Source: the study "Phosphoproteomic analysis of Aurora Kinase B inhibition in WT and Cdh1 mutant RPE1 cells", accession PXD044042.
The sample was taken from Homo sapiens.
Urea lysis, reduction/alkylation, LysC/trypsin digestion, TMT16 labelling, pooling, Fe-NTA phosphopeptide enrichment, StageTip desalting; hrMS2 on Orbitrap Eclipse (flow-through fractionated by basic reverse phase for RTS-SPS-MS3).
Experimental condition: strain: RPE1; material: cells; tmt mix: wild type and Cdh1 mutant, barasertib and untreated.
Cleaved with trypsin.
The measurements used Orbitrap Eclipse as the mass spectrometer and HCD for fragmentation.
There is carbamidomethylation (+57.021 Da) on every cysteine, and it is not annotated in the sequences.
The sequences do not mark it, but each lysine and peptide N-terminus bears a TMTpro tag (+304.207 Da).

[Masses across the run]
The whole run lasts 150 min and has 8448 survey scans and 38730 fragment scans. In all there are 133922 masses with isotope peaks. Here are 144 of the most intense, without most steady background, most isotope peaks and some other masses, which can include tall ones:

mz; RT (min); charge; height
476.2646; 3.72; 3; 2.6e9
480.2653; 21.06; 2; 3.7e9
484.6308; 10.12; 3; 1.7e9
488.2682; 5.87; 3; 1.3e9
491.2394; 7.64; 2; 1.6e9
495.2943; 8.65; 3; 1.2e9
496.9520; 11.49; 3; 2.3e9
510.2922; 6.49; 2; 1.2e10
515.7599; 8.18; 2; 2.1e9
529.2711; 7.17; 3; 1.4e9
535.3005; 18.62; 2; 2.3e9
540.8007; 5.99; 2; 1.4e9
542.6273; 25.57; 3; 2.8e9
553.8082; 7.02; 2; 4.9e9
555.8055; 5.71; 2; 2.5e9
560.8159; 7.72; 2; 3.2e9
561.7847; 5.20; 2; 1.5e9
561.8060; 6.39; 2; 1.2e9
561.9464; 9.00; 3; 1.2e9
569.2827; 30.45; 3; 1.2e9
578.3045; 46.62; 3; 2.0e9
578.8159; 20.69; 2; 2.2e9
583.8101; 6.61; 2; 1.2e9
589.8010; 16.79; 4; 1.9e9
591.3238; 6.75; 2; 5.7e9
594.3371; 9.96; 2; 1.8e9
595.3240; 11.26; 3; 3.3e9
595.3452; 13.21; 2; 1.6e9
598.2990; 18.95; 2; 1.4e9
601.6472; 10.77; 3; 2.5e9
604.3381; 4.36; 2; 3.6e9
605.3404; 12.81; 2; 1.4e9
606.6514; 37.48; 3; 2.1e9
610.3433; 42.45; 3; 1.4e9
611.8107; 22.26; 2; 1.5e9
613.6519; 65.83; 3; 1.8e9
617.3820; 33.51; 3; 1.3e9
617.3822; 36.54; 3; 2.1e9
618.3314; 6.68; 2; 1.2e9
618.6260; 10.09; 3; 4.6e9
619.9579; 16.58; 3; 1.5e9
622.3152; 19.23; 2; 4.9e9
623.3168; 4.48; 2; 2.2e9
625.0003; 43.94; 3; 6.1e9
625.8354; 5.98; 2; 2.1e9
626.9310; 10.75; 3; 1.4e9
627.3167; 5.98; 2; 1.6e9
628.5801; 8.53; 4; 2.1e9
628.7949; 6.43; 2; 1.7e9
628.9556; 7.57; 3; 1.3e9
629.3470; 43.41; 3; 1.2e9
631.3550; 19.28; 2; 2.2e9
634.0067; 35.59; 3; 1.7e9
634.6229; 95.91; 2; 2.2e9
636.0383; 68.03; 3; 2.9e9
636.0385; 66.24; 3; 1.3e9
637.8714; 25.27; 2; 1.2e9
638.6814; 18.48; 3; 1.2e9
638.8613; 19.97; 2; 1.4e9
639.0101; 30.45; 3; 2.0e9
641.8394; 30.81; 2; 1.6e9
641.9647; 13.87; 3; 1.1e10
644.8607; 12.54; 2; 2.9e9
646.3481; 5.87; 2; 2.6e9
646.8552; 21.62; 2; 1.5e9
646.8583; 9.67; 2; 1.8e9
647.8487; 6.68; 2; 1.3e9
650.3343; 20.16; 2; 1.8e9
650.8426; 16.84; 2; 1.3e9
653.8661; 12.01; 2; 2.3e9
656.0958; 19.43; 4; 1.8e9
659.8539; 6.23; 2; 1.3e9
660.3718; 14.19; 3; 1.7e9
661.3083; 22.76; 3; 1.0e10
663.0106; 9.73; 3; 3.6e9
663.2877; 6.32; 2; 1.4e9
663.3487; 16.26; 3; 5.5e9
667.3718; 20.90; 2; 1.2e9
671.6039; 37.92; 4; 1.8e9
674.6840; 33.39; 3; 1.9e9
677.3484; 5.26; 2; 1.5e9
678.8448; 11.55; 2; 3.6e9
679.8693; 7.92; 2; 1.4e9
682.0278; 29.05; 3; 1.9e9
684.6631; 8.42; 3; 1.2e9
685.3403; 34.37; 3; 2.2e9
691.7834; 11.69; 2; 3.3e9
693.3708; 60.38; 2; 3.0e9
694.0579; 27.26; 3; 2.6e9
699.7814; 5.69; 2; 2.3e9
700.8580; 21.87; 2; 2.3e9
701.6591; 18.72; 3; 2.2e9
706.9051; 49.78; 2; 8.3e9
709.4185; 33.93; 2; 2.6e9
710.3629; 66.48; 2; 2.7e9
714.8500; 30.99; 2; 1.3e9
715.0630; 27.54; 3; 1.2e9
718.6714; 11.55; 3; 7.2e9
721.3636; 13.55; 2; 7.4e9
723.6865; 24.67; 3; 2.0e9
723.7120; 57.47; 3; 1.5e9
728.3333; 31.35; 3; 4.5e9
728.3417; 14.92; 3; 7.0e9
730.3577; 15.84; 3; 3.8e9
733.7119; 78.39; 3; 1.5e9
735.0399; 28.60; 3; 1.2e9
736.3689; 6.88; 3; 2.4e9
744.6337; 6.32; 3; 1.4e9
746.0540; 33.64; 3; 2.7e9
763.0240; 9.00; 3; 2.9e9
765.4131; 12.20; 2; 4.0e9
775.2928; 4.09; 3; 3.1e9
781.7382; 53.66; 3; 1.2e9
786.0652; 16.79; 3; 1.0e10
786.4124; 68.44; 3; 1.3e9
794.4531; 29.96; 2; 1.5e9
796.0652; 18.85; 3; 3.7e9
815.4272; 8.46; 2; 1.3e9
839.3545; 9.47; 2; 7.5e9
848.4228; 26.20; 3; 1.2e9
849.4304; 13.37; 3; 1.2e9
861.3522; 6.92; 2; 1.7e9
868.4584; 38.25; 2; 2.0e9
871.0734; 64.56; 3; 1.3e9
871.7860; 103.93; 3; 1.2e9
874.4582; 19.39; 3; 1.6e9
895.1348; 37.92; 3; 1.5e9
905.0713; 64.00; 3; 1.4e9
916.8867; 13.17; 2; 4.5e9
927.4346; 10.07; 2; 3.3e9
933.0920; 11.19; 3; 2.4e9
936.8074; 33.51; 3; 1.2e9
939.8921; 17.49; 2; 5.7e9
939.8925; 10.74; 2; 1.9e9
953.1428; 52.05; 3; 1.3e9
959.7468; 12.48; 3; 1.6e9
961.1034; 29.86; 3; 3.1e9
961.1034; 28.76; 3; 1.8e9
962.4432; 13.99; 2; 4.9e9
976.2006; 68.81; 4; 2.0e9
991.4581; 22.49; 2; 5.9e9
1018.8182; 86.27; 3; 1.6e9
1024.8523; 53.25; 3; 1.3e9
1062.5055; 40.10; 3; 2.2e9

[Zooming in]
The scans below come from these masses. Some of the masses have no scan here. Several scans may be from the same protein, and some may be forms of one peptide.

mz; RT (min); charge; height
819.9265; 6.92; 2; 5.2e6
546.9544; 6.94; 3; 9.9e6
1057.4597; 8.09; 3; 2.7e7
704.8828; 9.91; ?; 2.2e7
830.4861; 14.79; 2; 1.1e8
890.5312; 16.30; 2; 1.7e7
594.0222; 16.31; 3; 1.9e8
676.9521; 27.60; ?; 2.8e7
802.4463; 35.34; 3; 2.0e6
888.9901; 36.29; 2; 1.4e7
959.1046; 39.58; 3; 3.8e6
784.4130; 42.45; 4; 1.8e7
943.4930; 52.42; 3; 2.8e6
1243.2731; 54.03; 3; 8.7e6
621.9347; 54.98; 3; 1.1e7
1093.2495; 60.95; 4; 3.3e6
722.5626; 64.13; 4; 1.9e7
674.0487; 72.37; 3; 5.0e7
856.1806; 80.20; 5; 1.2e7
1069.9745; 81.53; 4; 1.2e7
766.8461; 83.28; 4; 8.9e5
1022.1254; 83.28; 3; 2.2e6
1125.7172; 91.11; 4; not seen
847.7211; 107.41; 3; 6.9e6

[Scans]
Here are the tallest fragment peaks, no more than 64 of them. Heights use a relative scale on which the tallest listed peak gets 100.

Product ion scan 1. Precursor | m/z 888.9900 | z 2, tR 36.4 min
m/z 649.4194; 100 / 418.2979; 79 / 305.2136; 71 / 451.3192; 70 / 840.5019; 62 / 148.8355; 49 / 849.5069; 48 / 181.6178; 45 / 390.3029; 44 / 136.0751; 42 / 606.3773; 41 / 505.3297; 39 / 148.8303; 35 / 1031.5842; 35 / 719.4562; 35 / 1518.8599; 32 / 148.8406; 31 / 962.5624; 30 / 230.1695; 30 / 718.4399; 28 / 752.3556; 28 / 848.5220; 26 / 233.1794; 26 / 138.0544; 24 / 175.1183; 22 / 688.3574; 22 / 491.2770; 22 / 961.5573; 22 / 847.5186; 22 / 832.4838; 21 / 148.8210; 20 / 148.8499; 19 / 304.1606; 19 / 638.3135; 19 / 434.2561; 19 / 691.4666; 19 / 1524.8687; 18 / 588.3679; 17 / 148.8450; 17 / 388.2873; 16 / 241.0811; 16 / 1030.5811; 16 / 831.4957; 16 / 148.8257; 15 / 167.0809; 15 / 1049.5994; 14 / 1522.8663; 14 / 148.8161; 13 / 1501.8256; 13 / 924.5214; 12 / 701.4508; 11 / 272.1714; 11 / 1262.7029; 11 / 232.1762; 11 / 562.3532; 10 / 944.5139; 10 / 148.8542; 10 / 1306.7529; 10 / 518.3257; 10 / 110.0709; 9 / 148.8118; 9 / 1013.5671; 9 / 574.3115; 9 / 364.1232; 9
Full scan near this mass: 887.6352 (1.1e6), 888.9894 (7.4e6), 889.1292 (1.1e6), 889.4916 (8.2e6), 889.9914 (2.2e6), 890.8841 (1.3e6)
Candidates, best first: {"LSTIQNS[Phospho]PTK": 0.99}
From: Protein SLX4IP (SLX4IP, Q5VYV7)
Interpreted peaks:
m/z 451.3192: y1
m/z 649.4194: y3
m/z 418.2979: b1
m/z 505.3297: b2
m/z 606.3773: b3
m/z 719.4562: b4
m/z 847.5186: b5
m/z 961.5573: b6
m/z 718.4399: y4-H3PO4
m/z 832.4838: y5-H3PO4
m/z 588.3679: b3-H2O
m/z 701.4508: b4-H2O
m/z 1030.5811: b7-H3PO4
m/z 390.3029: a1
m/z 691.4666: a4
m/z 305.2136: cleaved tag

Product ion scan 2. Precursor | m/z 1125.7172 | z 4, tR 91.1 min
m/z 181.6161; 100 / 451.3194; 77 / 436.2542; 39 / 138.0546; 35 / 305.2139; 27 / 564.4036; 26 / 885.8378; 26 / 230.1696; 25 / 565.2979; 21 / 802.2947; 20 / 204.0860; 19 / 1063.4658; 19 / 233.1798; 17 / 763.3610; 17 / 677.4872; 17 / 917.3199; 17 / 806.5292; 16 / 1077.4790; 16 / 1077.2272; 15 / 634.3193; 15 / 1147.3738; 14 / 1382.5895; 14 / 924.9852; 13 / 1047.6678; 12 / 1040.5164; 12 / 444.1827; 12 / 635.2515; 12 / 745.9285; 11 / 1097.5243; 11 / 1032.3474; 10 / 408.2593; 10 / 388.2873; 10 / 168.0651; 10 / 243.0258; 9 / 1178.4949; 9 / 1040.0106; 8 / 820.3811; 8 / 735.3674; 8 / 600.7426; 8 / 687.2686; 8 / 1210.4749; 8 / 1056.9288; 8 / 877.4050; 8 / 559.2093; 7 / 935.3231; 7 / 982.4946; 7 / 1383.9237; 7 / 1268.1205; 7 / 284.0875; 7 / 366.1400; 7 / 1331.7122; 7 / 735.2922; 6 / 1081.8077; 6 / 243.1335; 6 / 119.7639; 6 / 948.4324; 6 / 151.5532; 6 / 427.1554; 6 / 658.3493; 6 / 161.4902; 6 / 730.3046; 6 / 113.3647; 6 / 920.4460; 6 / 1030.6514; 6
Candidates, best first: not identified

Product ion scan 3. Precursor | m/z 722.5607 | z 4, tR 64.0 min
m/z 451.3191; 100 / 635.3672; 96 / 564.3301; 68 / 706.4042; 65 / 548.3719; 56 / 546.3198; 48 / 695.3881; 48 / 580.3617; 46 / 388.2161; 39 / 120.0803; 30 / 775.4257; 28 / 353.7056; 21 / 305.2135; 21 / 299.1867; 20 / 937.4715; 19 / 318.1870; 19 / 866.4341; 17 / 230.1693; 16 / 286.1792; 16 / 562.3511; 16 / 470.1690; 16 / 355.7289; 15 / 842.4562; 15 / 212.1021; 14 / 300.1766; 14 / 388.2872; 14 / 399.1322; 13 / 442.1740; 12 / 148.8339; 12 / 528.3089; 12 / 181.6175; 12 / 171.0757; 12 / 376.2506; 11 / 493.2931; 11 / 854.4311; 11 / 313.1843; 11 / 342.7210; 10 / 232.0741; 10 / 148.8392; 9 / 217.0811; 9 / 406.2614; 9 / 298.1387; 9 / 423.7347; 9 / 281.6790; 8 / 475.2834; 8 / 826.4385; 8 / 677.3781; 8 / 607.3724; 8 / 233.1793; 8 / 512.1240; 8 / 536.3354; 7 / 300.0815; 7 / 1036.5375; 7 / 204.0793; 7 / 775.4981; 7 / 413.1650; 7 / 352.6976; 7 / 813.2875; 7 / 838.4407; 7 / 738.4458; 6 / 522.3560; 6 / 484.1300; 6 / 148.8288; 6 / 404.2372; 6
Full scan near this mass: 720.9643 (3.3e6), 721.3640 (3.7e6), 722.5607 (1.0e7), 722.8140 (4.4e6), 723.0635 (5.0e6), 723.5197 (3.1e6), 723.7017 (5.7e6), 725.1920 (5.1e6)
Candidates, best first: {"TSAAACAVTDLS[Phospho]DDS[Phospho]DFDEK with an M+1 precursor": 0.45, "TSAAACAVT[Phospho]DLS[Phospho]DDSDFDEK with an M+1 precursor": 0.35, "TSAAACAVT[Phospho]DLSDDS[Phospho]DFDEK with an M+1 precursor": 0.20}
From: Something about silencing protein 10 (UTP3, Q9NQZ2)
Interpreted peaks (best match):
m/z 451.3191: y1
m/z 580.3617: y2
m/z 695.3881: y3
m/z 842.4562: y4
m/z 406.2614: b1
m/z 493.2931: b2
m/z 564.3301: b3
m/z 635.3672: b4
m/z 706.4042: b5
m/z 866.4341: b6
m/z 937.4715: b7
m/z 1036.5375: b8
m/z 562.3511: y2-H2O
m/z 281.6790: y2-H2O++
m/z 677.3781: y3-H2O
m/z 475.2834: b2-H2O
m/z 546.3198: b3-H2O
m/z 536.3354: a3
m/z 607.3724: a4
m/z 838.4407: a6
m/z 204.0793: int(AC-CO)
m/z 217.0811: int(TD)
m/z 232.0741: int(AC)
m/z 120.0803: imm. F
m/z 305.2135: cleaved tag

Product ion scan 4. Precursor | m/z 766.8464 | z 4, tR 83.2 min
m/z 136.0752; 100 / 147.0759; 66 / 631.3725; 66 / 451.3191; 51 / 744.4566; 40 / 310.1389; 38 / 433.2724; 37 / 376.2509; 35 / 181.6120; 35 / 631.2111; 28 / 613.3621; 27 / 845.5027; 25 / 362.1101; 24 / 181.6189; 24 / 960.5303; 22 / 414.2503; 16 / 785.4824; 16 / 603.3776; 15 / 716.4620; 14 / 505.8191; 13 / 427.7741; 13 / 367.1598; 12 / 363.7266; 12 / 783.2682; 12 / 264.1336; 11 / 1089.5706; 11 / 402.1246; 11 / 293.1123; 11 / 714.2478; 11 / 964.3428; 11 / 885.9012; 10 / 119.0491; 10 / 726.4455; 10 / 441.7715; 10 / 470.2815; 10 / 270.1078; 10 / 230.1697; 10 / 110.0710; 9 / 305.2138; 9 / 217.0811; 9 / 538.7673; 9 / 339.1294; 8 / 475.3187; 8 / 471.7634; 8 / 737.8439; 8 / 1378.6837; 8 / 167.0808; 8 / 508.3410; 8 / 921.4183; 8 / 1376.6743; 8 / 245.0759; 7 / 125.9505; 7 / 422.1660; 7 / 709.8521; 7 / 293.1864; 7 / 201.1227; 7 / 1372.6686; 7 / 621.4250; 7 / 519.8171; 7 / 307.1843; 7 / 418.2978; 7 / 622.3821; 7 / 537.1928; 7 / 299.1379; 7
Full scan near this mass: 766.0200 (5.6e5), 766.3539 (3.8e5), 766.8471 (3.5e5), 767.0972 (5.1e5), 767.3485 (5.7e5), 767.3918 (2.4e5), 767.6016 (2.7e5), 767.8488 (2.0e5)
Candidates, best first: {"AGPTLTDENGDDLGLPPS[Phospho]PGDTSYYQ": 0.55, "AGPTLTDENGDDLGLPPSPGDTS[Phospho]YYQ": 0.20, "AGPTLTDENGDDLGLPPSPGDT[Phospho]SYYQ": 0.10}
From: Something about silencing protein 10 (UTP3, Q9NQZ2)
Interpreted peaks (best match):
m/z 147.0759: y1
m/z 310.1389: y2
m/z 376.2509: b1
m/z 433.2724: b2
m/z 631.3725: b4
m/z 744.4566: b5
m/z 845.5027: b6
m/z 960.5303: b7
m/z 1089.5706: b8
m/z 293.1123: y2-NH3
m/z 613.3621: b4-H2O
m/z 726.4455: b5-H2O
m/z 603.3776: a4
m/z 716.4620: a5
m/z 217.0811: int(TD)
m/z 245.0759: int(DE)
m/z 270.1078: int(PGD)
m/z 362.1101: int(PPS[Phospho])
m/z 402.1246: int(NGDD)
m/z 631.2111: int(PPS[Phospho]PGD)
m/z 136.0752: imm. Y
m/z 305.2138: cleaved tag

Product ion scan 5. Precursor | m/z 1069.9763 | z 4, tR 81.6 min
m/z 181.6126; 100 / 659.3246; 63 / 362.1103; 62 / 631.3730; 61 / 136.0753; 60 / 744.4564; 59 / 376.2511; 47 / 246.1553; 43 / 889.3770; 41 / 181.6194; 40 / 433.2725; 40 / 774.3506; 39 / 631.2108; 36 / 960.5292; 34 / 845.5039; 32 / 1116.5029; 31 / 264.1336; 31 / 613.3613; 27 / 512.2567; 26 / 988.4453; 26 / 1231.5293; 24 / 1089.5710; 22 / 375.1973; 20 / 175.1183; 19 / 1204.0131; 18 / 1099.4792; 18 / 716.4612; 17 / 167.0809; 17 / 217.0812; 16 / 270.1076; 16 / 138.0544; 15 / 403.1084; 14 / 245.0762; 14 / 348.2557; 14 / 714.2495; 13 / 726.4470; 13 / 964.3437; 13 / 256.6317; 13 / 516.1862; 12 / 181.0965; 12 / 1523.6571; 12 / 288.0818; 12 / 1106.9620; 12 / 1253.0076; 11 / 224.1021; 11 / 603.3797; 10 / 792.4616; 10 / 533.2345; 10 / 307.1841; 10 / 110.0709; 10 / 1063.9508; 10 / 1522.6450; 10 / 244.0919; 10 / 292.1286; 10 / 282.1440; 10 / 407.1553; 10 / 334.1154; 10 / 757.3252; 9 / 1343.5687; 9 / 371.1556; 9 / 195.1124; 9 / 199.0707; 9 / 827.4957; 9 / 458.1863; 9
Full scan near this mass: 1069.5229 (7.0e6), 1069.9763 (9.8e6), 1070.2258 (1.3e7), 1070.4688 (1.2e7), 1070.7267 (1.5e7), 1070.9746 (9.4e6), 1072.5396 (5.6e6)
Candidates, best first: {"AGPTLTDENGDDLGLPPS[Phospho]PGDTSYYQDQVDDFHEAR": 0.65, "AGPTLTDENGDDLGLPPSPGDTS[Phospho]YYQDQVDDFHEAR": 0.15, "AGPTLTDENGDDLGLPPSPGDT[Phospho]SYYQDQVDDFHEAR": 0.10, "AGPTLTDENGDDLGLPPSPGDTSY[Phospho]YQDQVDDFHEAR": 0.05}
From: Something about silencing protein 10 (UTP3, Q9NQZ2)
Interpreted peaks (best match):
m/z 175.1183: y1
m/z 246.1553: y2
m/z 375.1973: y3
m/z 512.2567: y4
m/z 256.6317: y4++
m/z 659.3246: y5
m/z 774.3506: y6
m/z 889.3770: y7
m/z 988.4453: y8
m/z 1116.5029: y9
m/z 1231.5293: y10
m/z 1522.6450: y12
m/z 376.2511: b1
m/z 433.2725: b2
m/z 631.3730: b4
m/z 744.4564: b5
m/z 845.5039: b6
m/z 960.5292: b7
m/z 1089.5710: b8
m/z 757.3252: y6-NH3
m/z 1099.4792: y9-NH3
m/z 613.3613: b4-H2O
m/z 726.4470: b5-H2O
m/z 827.4957: b6-H2O
m/z 348.2557: a1
m/z 603.3797: a4
m/z 716.4612: a5
m/z 195.1124: int(PP)
m/z 199.0707: int(TD-H2O)
m/z 217.0812: int(TD)
m/z 244.0919: int(EN)
m/z 245.0762: int(DE)
m/z 264.1336: int(YQ-CO)
m/z 270.1076: int(PGD)
m/z 288.0818: int(GDD)
m/z 292.1286: int(YQ)
m/z 362.1103: int(PPS[Phospho])
m/z 371.1556: int(PGDT)
m/z 407.1553: int(YQD)
m/z 458.1863: int(DQVD)
m/z 516.1862: int(PPS[Phospho]PG)
m/z 631.2108: int(PPS[Phospho]PGD)
m/z 110.0709: imm. H
m/z 136.0753: imm. Y
m/z 1523.6571: y12 M+1

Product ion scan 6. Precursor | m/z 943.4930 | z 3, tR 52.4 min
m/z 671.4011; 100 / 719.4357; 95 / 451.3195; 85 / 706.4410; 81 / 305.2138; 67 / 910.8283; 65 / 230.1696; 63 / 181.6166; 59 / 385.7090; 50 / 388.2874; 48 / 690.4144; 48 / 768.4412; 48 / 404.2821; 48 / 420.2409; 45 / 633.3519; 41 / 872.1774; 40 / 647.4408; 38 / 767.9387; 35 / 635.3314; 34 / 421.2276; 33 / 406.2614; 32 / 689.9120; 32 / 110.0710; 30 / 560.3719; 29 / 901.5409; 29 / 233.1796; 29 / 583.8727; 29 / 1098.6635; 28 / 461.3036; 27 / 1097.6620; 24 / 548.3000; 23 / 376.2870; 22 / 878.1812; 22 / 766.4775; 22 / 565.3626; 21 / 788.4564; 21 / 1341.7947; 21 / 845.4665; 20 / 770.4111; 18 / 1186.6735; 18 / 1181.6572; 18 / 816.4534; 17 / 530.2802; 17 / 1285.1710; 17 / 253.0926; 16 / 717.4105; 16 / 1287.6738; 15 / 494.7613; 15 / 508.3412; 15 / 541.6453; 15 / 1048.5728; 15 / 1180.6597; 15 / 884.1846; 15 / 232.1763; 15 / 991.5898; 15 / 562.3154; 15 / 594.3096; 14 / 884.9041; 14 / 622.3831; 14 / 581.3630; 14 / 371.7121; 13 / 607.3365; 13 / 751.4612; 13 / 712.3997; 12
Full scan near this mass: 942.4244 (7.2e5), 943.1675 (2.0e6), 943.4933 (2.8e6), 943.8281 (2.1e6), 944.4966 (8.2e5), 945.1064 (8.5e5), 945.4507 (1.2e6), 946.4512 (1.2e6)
Candidates, best first: {"VGVSSKPDSS[Phospho]PVLS[Phospho]PGNK with an M+1 precursor": 0.65, "VGVSSKPDS[Phospho]SPVLS[Phospho]PGNK with an M+1 precursor": 0.15}
From: Misshapen-like kinase 1 (MINK1, Q8N4C8), if the peptide is right
Interpreted peaks (best match):
m/z 451.3195: y1
m/z 565.3626: y2
m/z 622.3831: y3
m/z 719.4357: y4
m/z 404.2821: b1
m/z 461.3036: b2
m/z 560.3719: b3
m/z 583.8727: b6++
m/z 689.9120: b8++
m/z 788.4564: y5-H3PO4
m/z 901.5409: y6-H3PO4
m/z 1097.6620: y8-H3PO4
m/z 767.9387: b10-H3PO4++
m/z 376.2870: a1
m/z 706.4410: int(VSSK)
m/z 305.2138: cleaved tag
m/z 690.4144: b8++ M+1
m/z 768.4412: b10-H3PO4++ M+1
m/z 1098.6635: y8-H3PO4 M+1

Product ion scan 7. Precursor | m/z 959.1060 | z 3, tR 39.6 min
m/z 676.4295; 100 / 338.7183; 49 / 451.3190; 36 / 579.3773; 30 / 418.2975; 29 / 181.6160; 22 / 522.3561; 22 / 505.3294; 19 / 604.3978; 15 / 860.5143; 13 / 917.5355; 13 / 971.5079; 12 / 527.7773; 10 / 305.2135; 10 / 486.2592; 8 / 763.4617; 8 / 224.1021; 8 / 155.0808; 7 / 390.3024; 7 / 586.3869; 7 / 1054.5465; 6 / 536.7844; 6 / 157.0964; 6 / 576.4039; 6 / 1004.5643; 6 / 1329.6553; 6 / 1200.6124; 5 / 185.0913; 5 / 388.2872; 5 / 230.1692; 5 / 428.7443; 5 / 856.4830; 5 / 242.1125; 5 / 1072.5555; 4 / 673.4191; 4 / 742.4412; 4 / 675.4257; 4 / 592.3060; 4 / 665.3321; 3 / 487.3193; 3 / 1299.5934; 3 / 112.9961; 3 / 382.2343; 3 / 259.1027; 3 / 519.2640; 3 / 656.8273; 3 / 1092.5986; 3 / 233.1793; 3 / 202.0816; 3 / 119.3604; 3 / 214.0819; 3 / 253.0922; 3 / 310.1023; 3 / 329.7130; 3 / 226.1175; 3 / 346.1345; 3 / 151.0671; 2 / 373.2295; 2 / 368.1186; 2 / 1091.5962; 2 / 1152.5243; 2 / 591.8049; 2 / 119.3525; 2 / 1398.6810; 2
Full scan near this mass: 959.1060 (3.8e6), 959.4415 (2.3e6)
Candidates, best first: {"LSVS[Phospho]S[Phospho]NDTQESGNSSGPSPGAK with an M+1 precursor": 0.30, "LSVS[Phospho]SNDT[Phospho]QESGNSSGPSPGAK with an M+1 precursor": 0.20, "LSVS[Phospho]SNDTQES[Phospho]GNSSGPSPGAK with an M+1 precursor": 0.20, "LSVSS[Phospho]NDT[Phospho]QESGNSSGPSPGAK with an M+1 precursor": 0.10}
From: Brefeldin A-inhibited guanine nucleotide-exchange protein 1 (ARFGEF1, Q9Y6D6), if the peptide is right
Interpreted peaks (best match):
m/z 451.3190: y1
m/z 522.3561: y2
m/z 579.3773: y3
m/z 676.4295: y4
m/z 338.7183: y4++
m/z 763.4617: y5
m/z 382.2343: y5++
m/z 860.5143: y6
m/z 917.5355: y7
m/z 1004.5643: y8
m/z 1091.5962: y9
m/z 418.2975: b1
m/z 505.3294: b2
m/z 604.3978: b3
m/z 373.2295: y5-H2O++
m/z 487.3193: b2-H2O
m/z 586.3869: b3-H2O
m/z 673.4191: b4-H3PO4
m/z 390.3024: a1
m/z 576.4039: a3
m/z 155.0808: int(GP)
m/z 157.0964: int(PS-CO)
m/z 185.0913: int(PS)
m/z 202.0816: int(NS)
m/z 224.1021: int(SGP-H2O)
m/z 226.1175: int(PGA)
m/z 242.1125: int(SGP)
m/z 259.1027: int(SGN)
m/z 346.1345: int(SGNS)
m/z 305.2135: cleaved tag
m/z 1092.5986: y9 M+1

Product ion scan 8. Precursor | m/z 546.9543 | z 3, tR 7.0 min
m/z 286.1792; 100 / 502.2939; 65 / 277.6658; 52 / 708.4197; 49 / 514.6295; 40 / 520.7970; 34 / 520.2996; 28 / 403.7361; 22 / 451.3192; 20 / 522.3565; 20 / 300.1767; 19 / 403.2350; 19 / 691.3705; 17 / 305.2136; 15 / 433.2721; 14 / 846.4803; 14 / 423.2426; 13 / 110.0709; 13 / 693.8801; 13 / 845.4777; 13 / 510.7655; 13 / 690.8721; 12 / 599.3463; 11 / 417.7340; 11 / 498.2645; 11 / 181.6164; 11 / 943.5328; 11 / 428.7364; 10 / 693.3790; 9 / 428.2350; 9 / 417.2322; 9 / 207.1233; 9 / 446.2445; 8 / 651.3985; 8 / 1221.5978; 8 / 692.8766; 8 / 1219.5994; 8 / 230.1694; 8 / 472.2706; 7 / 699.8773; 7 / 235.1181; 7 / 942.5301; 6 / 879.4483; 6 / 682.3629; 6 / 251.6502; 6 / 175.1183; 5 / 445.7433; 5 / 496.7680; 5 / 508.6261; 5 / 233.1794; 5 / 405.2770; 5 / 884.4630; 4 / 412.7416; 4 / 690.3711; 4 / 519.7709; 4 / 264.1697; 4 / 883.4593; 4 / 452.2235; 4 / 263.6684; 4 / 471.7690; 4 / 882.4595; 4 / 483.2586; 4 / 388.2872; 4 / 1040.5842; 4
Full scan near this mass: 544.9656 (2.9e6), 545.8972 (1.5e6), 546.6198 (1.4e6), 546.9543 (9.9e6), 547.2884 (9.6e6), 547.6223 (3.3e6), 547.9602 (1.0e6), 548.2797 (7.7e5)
Candidates, best first: {"QS[Phospho]PPHGEAK": 0.99}
From: Brefeldin A-inhibited guanine nucleotide-exchange protein 1 (ARFGEF1, Q9Y6D6)
Interpreted peaks:
m/z 451.3192: y1
m/z 522.3565: y2
m/z 651.3985: y3
m/z 708.4197: y4
m/z 845.4777: y5
m/z 423.2426: y5++
m/z 942.5301: y6
m/z 471.7690: y6++
m/z 520.2996: y7++
m/z 433.2721: b1
m/z 502.2939: b2-H3PO4
m/z 599.3463: b3-H3PO4
m/z 417.2322: b5-H3PO4++
m/z 445.7433: b6-H3PO4++
m/z 405.2770: a1
m/z 110.0709: imm. H
m/z 305.2136: cleaved tag
m/z 520.7970: y7++ M+1

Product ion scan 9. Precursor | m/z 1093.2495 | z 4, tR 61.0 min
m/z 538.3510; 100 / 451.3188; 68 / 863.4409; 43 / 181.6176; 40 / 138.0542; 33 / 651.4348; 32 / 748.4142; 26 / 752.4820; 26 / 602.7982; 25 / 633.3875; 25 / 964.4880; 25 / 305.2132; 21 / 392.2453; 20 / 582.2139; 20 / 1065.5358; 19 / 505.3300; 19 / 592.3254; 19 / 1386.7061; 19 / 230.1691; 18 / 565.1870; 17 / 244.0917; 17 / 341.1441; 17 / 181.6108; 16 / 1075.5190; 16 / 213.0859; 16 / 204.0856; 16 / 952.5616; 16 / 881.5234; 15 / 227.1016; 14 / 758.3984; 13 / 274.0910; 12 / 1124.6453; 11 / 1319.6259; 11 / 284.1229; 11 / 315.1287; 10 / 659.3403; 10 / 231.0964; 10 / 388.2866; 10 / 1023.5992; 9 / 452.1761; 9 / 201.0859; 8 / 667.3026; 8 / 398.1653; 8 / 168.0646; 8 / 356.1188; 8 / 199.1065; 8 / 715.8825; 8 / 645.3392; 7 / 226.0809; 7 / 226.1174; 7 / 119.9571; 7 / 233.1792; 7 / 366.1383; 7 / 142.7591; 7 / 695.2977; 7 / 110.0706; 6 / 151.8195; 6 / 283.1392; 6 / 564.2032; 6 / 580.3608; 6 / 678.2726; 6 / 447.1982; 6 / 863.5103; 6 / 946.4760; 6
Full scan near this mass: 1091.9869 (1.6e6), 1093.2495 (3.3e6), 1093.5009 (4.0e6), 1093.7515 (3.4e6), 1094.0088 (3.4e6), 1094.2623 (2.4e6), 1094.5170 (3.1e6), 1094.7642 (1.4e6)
Candidates, best first: {"SLQDDTEPENGS[Phospho]DISSAENEQTEADQATAAETLSK": 0.30, "SLQDDTEPENGSDIS[Phospho]SAENEQTEADQATAAETLSK": 0.25, "SLQDDTEPENGSDISS[Phospho]AENEQTEADQATAAETLSK": 0.25, "SLQDDTEPENGSDISSAENEQT[Phospho]EADQATAAETLSK": 0.10}
From: Brefeldin A-inhibited guanine nucleotide-exchange protein 1 (ARFGEF1, Q9Y6D6)
Interpreted peaks (best match):
m/z 451.3188: y1
m/z 538.3510: y2
m/z 651.4348: y3
m/z 752.4820: y4
m/z 881.5234: y5
m/z 952.5616: y6
m/z 1023.5992: y7
m/z 1124.6453: y8
m/z 392.2453: b1
m/z 505.3300: b2
m/z 633.3875: b3
m/z 748.4142: b4
m/z 863.4409: b5
m/z 964.4880: b6
m/z 1319.6259: b9
m/z 863.5103: y5-H2O
m/z 946.4760: b6-H2O
m/z 1075.5190: b7-H2O
m/z 199.1065: int(EP-CO)
m/z 201.0859: int(AE)
m/z 213.0859: int(TE-H2O)
m/z 227.1016: int(EP)
m/z 231.0964: int(TE)
m/z 244.0917: int(QD)
m/z 315.1287: int(AEN)
m/z 341.1441: int(PEN)
m/z 398.1653: int(PENG)
m/z 305.2132: cleaved tag

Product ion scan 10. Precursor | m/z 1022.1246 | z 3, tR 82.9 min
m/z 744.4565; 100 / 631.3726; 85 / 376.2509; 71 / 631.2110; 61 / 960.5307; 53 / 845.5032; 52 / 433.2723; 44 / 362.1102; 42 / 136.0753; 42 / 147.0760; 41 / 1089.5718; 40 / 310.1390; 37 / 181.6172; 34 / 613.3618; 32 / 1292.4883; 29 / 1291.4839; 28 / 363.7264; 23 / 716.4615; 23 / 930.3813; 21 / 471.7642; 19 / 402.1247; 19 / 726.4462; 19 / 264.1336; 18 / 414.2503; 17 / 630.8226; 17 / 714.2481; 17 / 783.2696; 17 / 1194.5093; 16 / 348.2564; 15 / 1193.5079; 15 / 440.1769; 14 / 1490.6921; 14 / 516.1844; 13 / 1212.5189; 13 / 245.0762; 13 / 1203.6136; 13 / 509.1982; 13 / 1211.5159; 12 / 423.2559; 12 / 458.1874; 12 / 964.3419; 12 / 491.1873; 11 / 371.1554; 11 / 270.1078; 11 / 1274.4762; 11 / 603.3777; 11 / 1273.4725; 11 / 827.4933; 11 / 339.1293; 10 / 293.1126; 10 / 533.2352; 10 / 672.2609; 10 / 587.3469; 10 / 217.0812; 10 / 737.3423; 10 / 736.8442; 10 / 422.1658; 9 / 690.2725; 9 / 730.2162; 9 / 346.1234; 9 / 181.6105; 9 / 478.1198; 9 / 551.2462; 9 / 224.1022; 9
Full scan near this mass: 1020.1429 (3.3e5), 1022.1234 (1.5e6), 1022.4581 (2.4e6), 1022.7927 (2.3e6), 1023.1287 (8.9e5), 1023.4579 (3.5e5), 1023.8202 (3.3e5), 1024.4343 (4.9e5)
Candidates, best first: {"AGPTLTDENGDDLGLPPS[Phospho]PGDTSYYQ": 0.98}
From: Something about silencing protein 10 (UTP3, Q9NQZ2)
Interpreted peaks:
m/z 147.0760: y1
m/z 310.1390: y2
m/z 930.3813: y8
m/z 1291.4839: y11
m/z 376.2509: b1
m/z 433.2723: b2
m/z 631.3726: b4
m/z 744.4565: b5
m/z 845.5032: b6
m/z 960.5307: b7
m/z 1089.5718: b8
m/z 1203.6136: b9
m/z 1490.6921: b12
m/z 293.1126: y2-NH3
m/z 1193.5079: y11-H3PO4
m/z 1273.4725: y11-H2O
m/z 613.3618: b4-H2O
m/z 726.4462: b5-H2O
m/z 827.4933: b6-H2O
m/z 348.2564: a1
m/z 603.3777: a4
m/z 716.4615: a5
m/z 217.0812: int(TD)
m/z 245.0762: int(DE)
m/z 270.1078: int(PGD)
m/z 346.1234: int(TDE)
m/z 362.1102: int(PPS[Phospho])
m/z 371.1554: int(PGDT)
m/z 402.1247: int(NGDD)
m/z 458.1874: int(PGDTS)
m/z 516.1844: int(PPS[Phospho]PG)
m/z 631.2110: int(PPS[Phospho]PGD)
m/z 136.0753: imm. Y
m/z 1194.5093: y11-H3PO4 M+1
m/z 1274.4762: y11-H2O M+1
m/z 1292.4883: y11 M+1

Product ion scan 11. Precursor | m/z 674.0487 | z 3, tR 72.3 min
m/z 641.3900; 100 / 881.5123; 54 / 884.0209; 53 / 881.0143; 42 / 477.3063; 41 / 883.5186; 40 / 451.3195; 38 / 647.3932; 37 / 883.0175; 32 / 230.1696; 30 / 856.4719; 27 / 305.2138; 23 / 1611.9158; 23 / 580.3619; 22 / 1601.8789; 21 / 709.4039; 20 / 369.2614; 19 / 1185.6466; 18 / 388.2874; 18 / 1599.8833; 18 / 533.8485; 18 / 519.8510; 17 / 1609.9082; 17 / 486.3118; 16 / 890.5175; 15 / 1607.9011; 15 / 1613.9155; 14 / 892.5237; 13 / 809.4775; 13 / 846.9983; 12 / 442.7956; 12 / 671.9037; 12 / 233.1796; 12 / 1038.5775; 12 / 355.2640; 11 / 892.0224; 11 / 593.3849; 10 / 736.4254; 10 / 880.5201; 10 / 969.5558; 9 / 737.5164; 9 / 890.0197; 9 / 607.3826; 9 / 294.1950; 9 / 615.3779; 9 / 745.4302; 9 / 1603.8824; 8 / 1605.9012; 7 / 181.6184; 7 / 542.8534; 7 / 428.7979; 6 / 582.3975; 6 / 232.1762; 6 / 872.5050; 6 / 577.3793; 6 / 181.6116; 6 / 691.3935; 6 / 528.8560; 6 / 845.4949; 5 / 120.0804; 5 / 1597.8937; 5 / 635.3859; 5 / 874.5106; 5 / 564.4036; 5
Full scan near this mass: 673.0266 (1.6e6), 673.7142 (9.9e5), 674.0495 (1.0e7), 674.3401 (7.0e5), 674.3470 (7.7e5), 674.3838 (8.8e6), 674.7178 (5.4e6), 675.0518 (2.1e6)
Candidates, best first: {"KFS[Phospho]IFEEK": 0.99}
From: RWD domain-containing protein 2B (RWDD2B, P57060)
Interpreted peaks:
m/z 451.3195: y1
m/z 580.3619: y2
m/z 709.4039: y3
m/z 856.4719: y4
m/z 969.5558: y5
m/z 737.5164: b1
m/z 369.2614: b1++
m/z 442.7956: b2++
m/z 691.3935: y3-H2O
m/z 1038.5775: y6-H3PO4
m/z 1185.6466: y7-H3PO4
m/z 477.3063: b3-H3PO4++
m/z 533.8485: b4-H3PO4++
m/z 607.3826: b5-H3PO4++
m/z 671.9037: b6-H3PO4++
m/z 736.4254: b7-H3PO4++
m/z 641.3900: p-H3PO4+++
m/z 120.0804: imm. F
m/z 305.2138: cleaved tag

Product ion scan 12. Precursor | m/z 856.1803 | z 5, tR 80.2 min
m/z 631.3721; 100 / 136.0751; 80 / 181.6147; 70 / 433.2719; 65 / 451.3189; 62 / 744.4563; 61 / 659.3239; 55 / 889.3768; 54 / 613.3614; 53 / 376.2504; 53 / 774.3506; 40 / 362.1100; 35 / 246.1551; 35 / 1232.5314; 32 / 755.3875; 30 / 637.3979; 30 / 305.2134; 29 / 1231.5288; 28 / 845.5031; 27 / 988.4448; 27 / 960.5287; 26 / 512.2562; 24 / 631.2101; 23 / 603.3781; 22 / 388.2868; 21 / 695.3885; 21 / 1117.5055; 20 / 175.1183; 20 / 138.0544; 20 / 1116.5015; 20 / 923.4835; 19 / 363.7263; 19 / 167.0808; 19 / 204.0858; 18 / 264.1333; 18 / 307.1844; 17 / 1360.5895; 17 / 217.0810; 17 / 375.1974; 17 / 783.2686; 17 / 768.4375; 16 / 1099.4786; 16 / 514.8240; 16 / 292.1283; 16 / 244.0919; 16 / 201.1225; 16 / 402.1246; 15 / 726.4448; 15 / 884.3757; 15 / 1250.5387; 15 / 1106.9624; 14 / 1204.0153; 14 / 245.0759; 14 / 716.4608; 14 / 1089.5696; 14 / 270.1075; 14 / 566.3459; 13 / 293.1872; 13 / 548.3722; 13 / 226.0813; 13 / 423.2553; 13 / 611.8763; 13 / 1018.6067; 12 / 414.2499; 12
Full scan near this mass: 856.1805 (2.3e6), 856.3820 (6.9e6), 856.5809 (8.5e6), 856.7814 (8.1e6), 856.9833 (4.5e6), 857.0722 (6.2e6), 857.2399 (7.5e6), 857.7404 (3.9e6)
Relative to scan 10, the neutral mass is about 1212.51 Da heavier. Shared peaks include scan 10's b1, b2, b4, b5, b6, b7 and b8.
Candidates, best first: {"AGPTLTDENGDDLGLPPS[Phospho]PGDTSYYQDQVDDFHEAR": 0.55, "AGPTLTDENGDDLGLPPSPGDTS[Phospho]YYQDQVDDFHEAR": 0.15, "AGPTLTDENGDDLGLPPSPGDT[Phospho]SYYQDQVDDFHEAR": 0.10, "AGPTLTDENGDDLGLPPSPGDTSY[Phospho]YQDQVDDFHEAR": 0.05}
From: Something about silencing protein 10 (UTP3, Q9NQZ2)
Interpreted peaks (best match):
m/z 175.1183: y1
m/z 246.1551: y2
m/z 375.1974: y3
m/z 512.2562: y4
m/z 659.3239: y5
m/z 774.3506: y6
m/z 889.3768: y7
m/z 988.4448: y8
m/z 1116.5015: y9
m/z 1231.5288: y10
m/z 376.2504: b1
m/z 433.2719: b2
m/z 631.3721: b4
m/z 744.4563: b5
m/z 845.5031: b6
m/z 960.5287: b7
m/z 1089.5696: b8
m/z 1099.4786: y9-NH3
m/z 613.3614: b4-H2O
m/z 726.4448: b5-H2O
m/z 603.3781: a4
m/z 716.4608: a5
m/z 217.0810: int(TD)
m/z 226.0813: int(EN-H2O)
m/z 244.0919: int(EN)
m/z 245.0759: int(DE)
m/z 264.1333: int(YQ-CO)
m/z 270.1075: int(PGD)
m/z 292.1283: int(YQ)
m/z 362.1100: int(PPS[Phospho])
m/z 402.1246: int(NGDD)
m/z 631.2101: int(PPS[Phospho]PGD)
m/z 136.0751: imm. Y
m/z 305.2134: cleaved tag
m/z 1117.5055: y9 M+1
m/z 1232.5314: y10 M+1

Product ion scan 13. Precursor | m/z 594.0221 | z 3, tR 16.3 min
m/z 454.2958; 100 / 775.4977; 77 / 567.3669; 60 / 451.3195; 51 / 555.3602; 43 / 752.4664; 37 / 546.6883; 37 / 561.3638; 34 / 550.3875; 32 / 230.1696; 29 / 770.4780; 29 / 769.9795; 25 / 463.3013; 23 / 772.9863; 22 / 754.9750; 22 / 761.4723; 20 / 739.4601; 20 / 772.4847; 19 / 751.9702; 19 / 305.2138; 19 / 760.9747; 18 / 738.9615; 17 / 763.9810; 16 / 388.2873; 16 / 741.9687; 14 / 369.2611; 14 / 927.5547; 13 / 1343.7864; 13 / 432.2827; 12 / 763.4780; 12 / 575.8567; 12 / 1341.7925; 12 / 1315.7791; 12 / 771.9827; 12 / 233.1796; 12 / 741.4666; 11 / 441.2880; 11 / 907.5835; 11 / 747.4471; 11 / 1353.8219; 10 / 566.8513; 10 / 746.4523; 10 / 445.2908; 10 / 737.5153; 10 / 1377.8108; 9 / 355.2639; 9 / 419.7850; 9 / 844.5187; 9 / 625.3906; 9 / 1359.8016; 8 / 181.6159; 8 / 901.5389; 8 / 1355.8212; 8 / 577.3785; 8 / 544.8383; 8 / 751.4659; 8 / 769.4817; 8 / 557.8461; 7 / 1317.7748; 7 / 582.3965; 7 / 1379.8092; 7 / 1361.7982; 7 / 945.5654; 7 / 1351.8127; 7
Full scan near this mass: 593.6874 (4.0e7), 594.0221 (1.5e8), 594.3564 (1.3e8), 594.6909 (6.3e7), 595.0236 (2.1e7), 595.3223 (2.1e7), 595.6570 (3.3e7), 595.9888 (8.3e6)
Candidates, best first: {"KTS[Phospho]PQVK": 0.99}
From: Uncharacterized protein NKAPD1 (NKAPD1, Q6ZUT1)
Interpreted peaks:
m/z 451.3195: y1
m/z 550.3875: y2
m/z 775.4977: y4
m/z 737.5153: b1
m/z 369.2611: b1++
m/z 419.7850: b2++
m/z 844.5187: y5-H3PO4
m/z 945.5654: y6-H3PO4
m/z 907.5835: b3-H3PO4
m/z 454.2958: b3-H3PO4++
m/z 566.8513: b5-H3PO4++
m/z 561.3638: p-H3PO4+++
m/z 305.2138: cleaved tag

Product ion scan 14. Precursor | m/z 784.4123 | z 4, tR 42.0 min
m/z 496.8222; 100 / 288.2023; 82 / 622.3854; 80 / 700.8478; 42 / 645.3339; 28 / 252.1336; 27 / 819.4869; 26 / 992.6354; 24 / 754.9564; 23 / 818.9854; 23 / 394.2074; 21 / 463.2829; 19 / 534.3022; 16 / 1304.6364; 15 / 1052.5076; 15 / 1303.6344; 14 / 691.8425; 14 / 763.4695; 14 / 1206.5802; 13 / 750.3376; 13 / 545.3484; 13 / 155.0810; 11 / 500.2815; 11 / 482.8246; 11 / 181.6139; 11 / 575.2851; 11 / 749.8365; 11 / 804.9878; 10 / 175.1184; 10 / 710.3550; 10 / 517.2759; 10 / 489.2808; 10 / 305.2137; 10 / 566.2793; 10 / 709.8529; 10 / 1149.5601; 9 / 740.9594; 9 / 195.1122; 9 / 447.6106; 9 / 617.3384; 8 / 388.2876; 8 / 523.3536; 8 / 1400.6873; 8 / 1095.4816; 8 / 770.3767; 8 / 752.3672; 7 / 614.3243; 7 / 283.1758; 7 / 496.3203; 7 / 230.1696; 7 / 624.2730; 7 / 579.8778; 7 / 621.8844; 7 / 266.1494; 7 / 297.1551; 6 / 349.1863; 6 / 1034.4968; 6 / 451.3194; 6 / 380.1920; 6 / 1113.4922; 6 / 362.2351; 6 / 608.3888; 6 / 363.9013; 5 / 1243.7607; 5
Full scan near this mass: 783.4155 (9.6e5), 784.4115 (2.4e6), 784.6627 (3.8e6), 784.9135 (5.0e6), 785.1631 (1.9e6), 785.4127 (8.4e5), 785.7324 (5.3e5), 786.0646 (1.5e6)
Candidates, best first: {"GTPKPPGPPAQPPGPPNAS[Phospho]SNPDLR": 0.50, "GTPKPPGPPAQPPGPPNASS[Phospho]NPDLR": 0.45}
From: Misshapen-like kinase 1 (MINK1, Q8N4C8)
Interpreted peaks (best match):
m/z 175.1184: y1
m/z 288.2023: y2
m/z 500.2815: y4
m/z 614.3243: y5
m/z 624.2730: y11++
m/z 749.8365: y14++
m/z 362.2351: b1
m/z 463.2829: b2
m/z 992.6354: b4
m/z 496.8222: b4++
m/z 545.3484: b5++
m/z 1243.7607: b7
m/z 622.3854: b7++
m/z 754.9564: b10++
m/z 818.9854: b11++
m/z 770.3767: y7-H3PO4
m/z 1052.5076: y10-H3PO4
m/z 1149.5601: y11-H3PO4
m/z 575.2851: y11-H3PO4++
m/z 1206.5802: y12-H3PO4
m/z 1303.6344: y13-H3PO4
m/z 1400.6873: y14-H3PO4
m/z 700.8478: y14-H3PO4++
m/z 155.0810: int(PG)
m/z 195.1122: int(PP)
m/z 252.1336: int(PPG)
m/z 266.1494: int(PPA)
m/z 297.1551: int(PAQ)
m/z 349.1863: int(PPGP)
m/z 380.1920: int(QPPG)
m/z 394.2074: int(PPAQ)
m/z 517.2759: int(PPGPPA)
m/z 305.2137: cleaved tag
m/z 750.3376: y14++ M+1
m/z 819.4869: b11++ M+1
m/z 1304.6364: y13-H3PO4 M+1

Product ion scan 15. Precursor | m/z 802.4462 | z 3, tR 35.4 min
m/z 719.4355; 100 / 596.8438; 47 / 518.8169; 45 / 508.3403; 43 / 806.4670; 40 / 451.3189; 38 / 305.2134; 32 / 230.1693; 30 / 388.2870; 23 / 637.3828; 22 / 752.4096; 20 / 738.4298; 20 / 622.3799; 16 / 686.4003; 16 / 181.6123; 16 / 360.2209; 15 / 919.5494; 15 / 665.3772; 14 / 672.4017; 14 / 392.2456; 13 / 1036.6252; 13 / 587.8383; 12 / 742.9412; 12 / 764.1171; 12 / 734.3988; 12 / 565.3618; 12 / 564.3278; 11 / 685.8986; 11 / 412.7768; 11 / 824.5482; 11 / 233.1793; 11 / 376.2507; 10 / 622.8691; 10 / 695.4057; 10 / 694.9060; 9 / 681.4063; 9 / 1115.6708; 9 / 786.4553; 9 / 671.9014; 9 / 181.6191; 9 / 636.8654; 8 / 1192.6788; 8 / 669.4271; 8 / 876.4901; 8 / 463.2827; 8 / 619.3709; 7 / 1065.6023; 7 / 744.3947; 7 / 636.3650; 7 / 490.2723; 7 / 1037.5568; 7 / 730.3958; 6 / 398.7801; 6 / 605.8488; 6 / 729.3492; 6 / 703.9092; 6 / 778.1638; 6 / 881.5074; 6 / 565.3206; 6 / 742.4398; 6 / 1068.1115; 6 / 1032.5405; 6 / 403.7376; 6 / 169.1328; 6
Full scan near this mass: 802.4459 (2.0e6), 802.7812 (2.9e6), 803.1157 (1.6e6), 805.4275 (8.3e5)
Candidates, best first: {"SKPDSS[Phospho]PVLSPGNK": 0.90, "SKPDS[Phospho]SPVLSPGNK": 0.10}
From: Misshapen-like kinase 1 (MINK1, Q8N4C8)
Interpreted peaks (best match):
m/z 451.3189: y1
m/z 565.3618: y2
m/z 622.3799: y3
m/z 719.4355: y4
m/z 360.2209: y4++
m/z 806.4670: y5
m/z 403.7376: y5++
m/z 919.5494: y6
m/z 1115.6708: y8
m/z 392.2456: b1
m/z 824.5482: b2
m/z 412.7768: b2++
m/z 1036.6252: b4
m/z 518.8169: b4++
m/z 636.3650: y10-H3PO4++
m/z 1192.6788: b6-H3PO4
m/z 596.8438: b6-H3PO4++
m/z 694.9060: b8-H3PO4++
m/z 305.2134: cleaved tag
m/z 636.8654: y10-H3PO4++ M+1
m/z 695.4057: b8-H3PO4++ M+1

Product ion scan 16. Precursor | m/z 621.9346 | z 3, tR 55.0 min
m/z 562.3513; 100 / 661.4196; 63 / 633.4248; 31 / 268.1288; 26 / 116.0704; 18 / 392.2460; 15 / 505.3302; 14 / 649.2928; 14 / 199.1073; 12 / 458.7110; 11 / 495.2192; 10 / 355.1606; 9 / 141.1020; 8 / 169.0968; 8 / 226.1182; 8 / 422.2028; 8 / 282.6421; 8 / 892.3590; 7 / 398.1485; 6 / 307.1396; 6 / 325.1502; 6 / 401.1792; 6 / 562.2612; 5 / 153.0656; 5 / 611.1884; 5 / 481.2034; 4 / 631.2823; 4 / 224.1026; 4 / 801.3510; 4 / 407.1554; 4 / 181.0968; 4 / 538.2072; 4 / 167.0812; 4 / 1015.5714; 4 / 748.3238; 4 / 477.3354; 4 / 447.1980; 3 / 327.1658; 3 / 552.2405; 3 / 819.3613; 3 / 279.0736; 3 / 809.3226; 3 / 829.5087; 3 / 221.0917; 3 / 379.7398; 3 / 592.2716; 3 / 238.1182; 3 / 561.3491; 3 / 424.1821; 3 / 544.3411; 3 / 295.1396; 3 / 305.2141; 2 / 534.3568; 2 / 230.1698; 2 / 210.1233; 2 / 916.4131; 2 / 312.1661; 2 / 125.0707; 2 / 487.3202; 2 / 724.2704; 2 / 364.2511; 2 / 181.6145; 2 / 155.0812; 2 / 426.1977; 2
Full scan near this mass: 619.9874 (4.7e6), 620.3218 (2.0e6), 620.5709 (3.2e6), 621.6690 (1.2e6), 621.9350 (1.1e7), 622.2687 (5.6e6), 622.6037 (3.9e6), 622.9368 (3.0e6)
Candidates, best first: {"SLGVPAGEAS[Phospho]PGCT[Phospho]P": 0.99}
From: Copine-7 (CPNE7, Q9UBL6)
Interpreted peaks:
m/z 116.0704: y1
m/z 611.1884: y5
m/z 392.2460: b1
m/z 505.3302: b2
m/z 562.3513: b3
m/z 661.4196: b4
m/z 829.5087: b6
m/z 1015.5714: b8
m/z 199.1073: y2-H3PO4
m/z 279.0736: y2-H2O
m/z 487.3202: b2-H2O
m/z 544.3411: b3-H2O
m/z 364.2511: a1
m/z 477.3354: a2
m/z 534.3568: a3
m/z 633.4248: a4
m/z 141.1020: int(PA-CO)
m/z 155.0812: int(PG)
m/z 169.0968: int(PA)
m/z 226.1182: int(PAG)
m/z 355.1606: int(PAGE)
m/z 426.1977: int(PAGEA)
m/z 305.2141: cleaved tag

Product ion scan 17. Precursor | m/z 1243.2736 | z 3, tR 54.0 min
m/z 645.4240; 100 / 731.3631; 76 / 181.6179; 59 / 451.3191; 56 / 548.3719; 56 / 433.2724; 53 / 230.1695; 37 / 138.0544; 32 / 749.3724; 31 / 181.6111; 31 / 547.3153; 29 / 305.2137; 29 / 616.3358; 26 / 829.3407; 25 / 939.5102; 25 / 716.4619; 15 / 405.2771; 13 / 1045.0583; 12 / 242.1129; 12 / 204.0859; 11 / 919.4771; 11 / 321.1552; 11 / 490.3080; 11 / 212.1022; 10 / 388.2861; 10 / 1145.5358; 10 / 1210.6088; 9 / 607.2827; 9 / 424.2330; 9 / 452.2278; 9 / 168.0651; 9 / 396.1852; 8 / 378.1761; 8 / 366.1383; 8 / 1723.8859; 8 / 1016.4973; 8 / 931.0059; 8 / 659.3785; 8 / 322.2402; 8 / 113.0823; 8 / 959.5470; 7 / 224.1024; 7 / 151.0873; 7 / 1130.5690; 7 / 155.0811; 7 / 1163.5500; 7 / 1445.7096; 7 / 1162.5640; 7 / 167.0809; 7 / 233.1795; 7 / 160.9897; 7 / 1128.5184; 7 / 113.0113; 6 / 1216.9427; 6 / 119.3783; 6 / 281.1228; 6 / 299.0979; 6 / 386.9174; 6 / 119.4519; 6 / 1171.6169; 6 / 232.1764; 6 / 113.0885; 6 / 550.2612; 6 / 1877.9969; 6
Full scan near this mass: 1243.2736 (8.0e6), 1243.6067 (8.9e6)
Candidates, best first: {"QNSDPTSEGPGPS[Phospho]PNPPAWVRPDNEAPPK with an M+1 precursor": 0.45, "QNS[Phospho]DPTSEGPGPSPNPPAWVRPDNEAPPK with an M+1 precursor": 0.40}
From: Misshapen-like kinase 1 (MINK1, Q8N4C8)
Interpreted peaks (best match):
m/z 451.3191: y1
m/z 548.3719: y2
m/z 645.4240: y3
m/z 716.4619: y4
m/z 959.5470: y6
m/z 1171.6169: y8
m/z 939.5102: y14++
m/z 1045.0583: y16++
m/z 433.2724: b1
m/z 547.3153: b2
m/z 749.3724: b4
m/z 1163.5500: b8
m/z 931.0059: y14-NH3++
m/z 616.3358: b3-H2O
m/z 731.3631: b4-H2O
m/z 1016.4973: b7-H2O
m/z 1145.5358: b8-H2O
m/z 405.2771: a1
m/z 155.0811: int(GP)
m/z 212.1022: int(PN)
m/z 452.2278: int(PPAW)
m/z 305.2137: cleaved tag

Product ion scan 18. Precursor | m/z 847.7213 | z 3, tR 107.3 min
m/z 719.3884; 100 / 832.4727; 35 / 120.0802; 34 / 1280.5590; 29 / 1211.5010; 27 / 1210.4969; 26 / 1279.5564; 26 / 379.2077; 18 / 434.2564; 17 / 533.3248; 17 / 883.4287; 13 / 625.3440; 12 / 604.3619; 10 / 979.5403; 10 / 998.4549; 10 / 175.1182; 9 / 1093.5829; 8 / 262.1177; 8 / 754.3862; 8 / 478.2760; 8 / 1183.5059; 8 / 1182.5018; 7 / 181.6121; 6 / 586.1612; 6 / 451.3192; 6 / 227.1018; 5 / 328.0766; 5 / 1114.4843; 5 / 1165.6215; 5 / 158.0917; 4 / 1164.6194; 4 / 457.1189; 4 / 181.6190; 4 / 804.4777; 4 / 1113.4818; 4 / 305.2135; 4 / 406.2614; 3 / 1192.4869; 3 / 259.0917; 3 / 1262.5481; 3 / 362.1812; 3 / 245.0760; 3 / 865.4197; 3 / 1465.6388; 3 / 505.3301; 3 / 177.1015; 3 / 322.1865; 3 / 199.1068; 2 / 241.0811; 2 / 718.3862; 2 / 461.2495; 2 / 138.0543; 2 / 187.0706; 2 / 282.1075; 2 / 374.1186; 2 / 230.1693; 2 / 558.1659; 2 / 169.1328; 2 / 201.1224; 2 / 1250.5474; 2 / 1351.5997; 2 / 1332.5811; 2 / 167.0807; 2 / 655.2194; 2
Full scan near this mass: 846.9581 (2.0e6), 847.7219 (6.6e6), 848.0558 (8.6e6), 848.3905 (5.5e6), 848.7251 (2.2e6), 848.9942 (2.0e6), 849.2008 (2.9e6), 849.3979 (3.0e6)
Candidates, best first: {"EVADIFNAPS[Phospho]DDEEFVGFR": 0.99}
From: Cell division cycle-associated 7-like protein (CDCA7L, Q96GN5)
Interpreted peaks:
m/z 175.1182: y1
m/z 322.1865: y2
m/z 379.2077: y3
m/z 478.2760: y4
m/z 625.3440: y5
m/z 754.3862: y6
m/z 883.4287: y7
m/z 998.4549: y8
m/z 1113.4818: y9
m/z 434.2564: b1
m/z 533.3248: b2
m/z 604.3619: b3
m/z 719.3884: b4
m/z 832.4727: b5
m/z 979.5403: b6
m/z 1093.5829: b7
m/z 1164.6194: b8
m/z 158.0917: y1-NH3
m/z 362.1812: y3-NH3
m/z 461.2495: y4-NH3
m/z 865.4197: y7-H2O
m/z 1182.5018: y10-H3PO4
m/z 1279.5564: y11-H3PO4
m/z 406.2614: a1
m/z 505.3301: a2
m/z 804.4777: a5
m/z 187.0706: int(AD)
m/z 241.0811: int(EE-H2O)
m/z 245.0760: int(DE)
m/z 259.0917: int(EE)
m/z 262.1177: int(FN)
m/z 374.1186: int(DEE)
m/z 120.0802: imm. F
m/z 305.2135: cleaved tag
m/z 1114.4843: y9 M+1
m/z 1165.6215: b8 M+1
m/z 1183.5059: y10-H3PO4 M+1
m/z 1280.5590: y11-H3PO4 M+1

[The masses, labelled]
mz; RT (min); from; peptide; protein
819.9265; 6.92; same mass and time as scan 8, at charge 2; QS[Phospho]PPHGEAK; ARFGEF1
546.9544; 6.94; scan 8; QS[Phospho]PPHGEAK; ARFGEF1
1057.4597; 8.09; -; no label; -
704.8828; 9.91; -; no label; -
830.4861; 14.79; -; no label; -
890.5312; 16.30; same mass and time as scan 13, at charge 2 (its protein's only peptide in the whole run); KTS[Phospho]PQVK; NKAPD1 (rests on one peptide)
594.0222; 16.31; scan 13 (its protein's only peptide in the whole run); KTS[Phospho]PQVK; NKAPD1 (rests on one peptide)
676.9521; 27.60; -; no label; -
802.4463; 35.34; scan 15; SKPDSS[Phospho]PVLSPGNK (site uncertain); MINK1
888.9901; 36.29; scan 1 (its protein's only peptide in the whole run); LSTIQNS[Phospho]PTK; SLX4IP (rests on one peptide)
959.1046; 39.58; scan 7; LSVS[Phospho]S[Phospho]NDTQESGNSSGPSPGAK with an M+1 precursor (only a guess); ARFGEF1, if the peptide is right
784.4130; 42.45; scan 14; GTPKPPGPPAQPPGPPNAS[Phospho]SNPDLR (site uncertain); MINK1
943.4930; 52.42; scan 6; VGVSSKPDSS[Phospho]PVLS[Phospho]PGNK with an M+1 precursor (uncertain); MINK1, if the peptide is right
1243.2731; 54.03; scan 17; QNSDPTSEGPGPS[Phospho]PNPPAWVRPDNEAPPK with an M+1 precursor (site uncertain); MINK1
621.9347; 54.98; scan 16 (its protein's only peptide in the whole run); SLGVPAGEAS[Phospho]PGCT[Phospho]P; CPNE7 (rests on one peptide)
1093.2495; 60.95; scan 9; SLQDDTEPENGS[Phospho]DISSAENEQTEADQATAAETLSK (site uncertain); ARFGEF1
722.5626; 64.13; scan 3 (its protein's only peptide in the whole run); TSAAACAVTDLS[Phospho]DDS[Phospho]DFDEK with an M+1 precursor (site uncertain); UTP3 (rests on one peptide)
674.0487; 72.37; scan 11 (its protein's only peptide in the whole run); KFS[Phospho]IFEEK; RWDD2B (rests on one peptide)
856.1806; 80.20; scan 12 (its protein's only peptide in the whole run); AGPTLTDENGDDLGLPPS[Phospho]PGDTSYYQDQVDDFHEAR (site uncertain); UTP3 (rests on one peptide)
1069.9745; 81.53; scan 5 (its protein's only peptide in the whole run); AGPTLTDENGDDLGLPPS[Phospho]PGDTSYYQDQVDDFHEAR (site uncertain); UTP3 (rests on one peptide)
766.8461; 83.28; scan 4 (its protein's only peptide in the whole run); AGPTLTDENGDDLGLPPS[Phospho]PGDTSYYQ (site uncertain); UTP3 (rests on one peptide)
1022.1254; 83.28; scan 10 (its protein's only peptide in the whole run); AGPTLTDENGDDLGLPPS[Phospho]PGDTSYYQ; UTP3 (rests on one peptide)
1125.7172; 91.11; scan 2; no label; -
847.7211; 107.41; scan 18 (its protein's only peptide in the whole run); EVADIFNAPS[Phospho]DDEEFVGFR; CDCA7L (rests on one peptide)

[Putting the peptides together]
- Scans 3, 4, 5, 10 and 12: 3 peptides of Something about silencing protein 10 (UTP3, Q9NQZ2). These scans cover residues 20-55 and 354-373 of its 479 residues.
- Scans 8 and 9: 2 peptides of Brefeldin A-inhibited guanine nucleotide-exchange protein 1 (ARFGEF1, Q9Y6D6). These scans cover residues 51-59 and 275-309 of its 1849 residues. Scan 7 may belong here too.
- Scans 14, 15 and 17: 3 peptides of Misshapen-like kinase 1 (MINK1, Q8N4C8). These scans cover residues 639-667, 714-738 and 773-786 of its 1332 residues. Scan 6 may belong here too.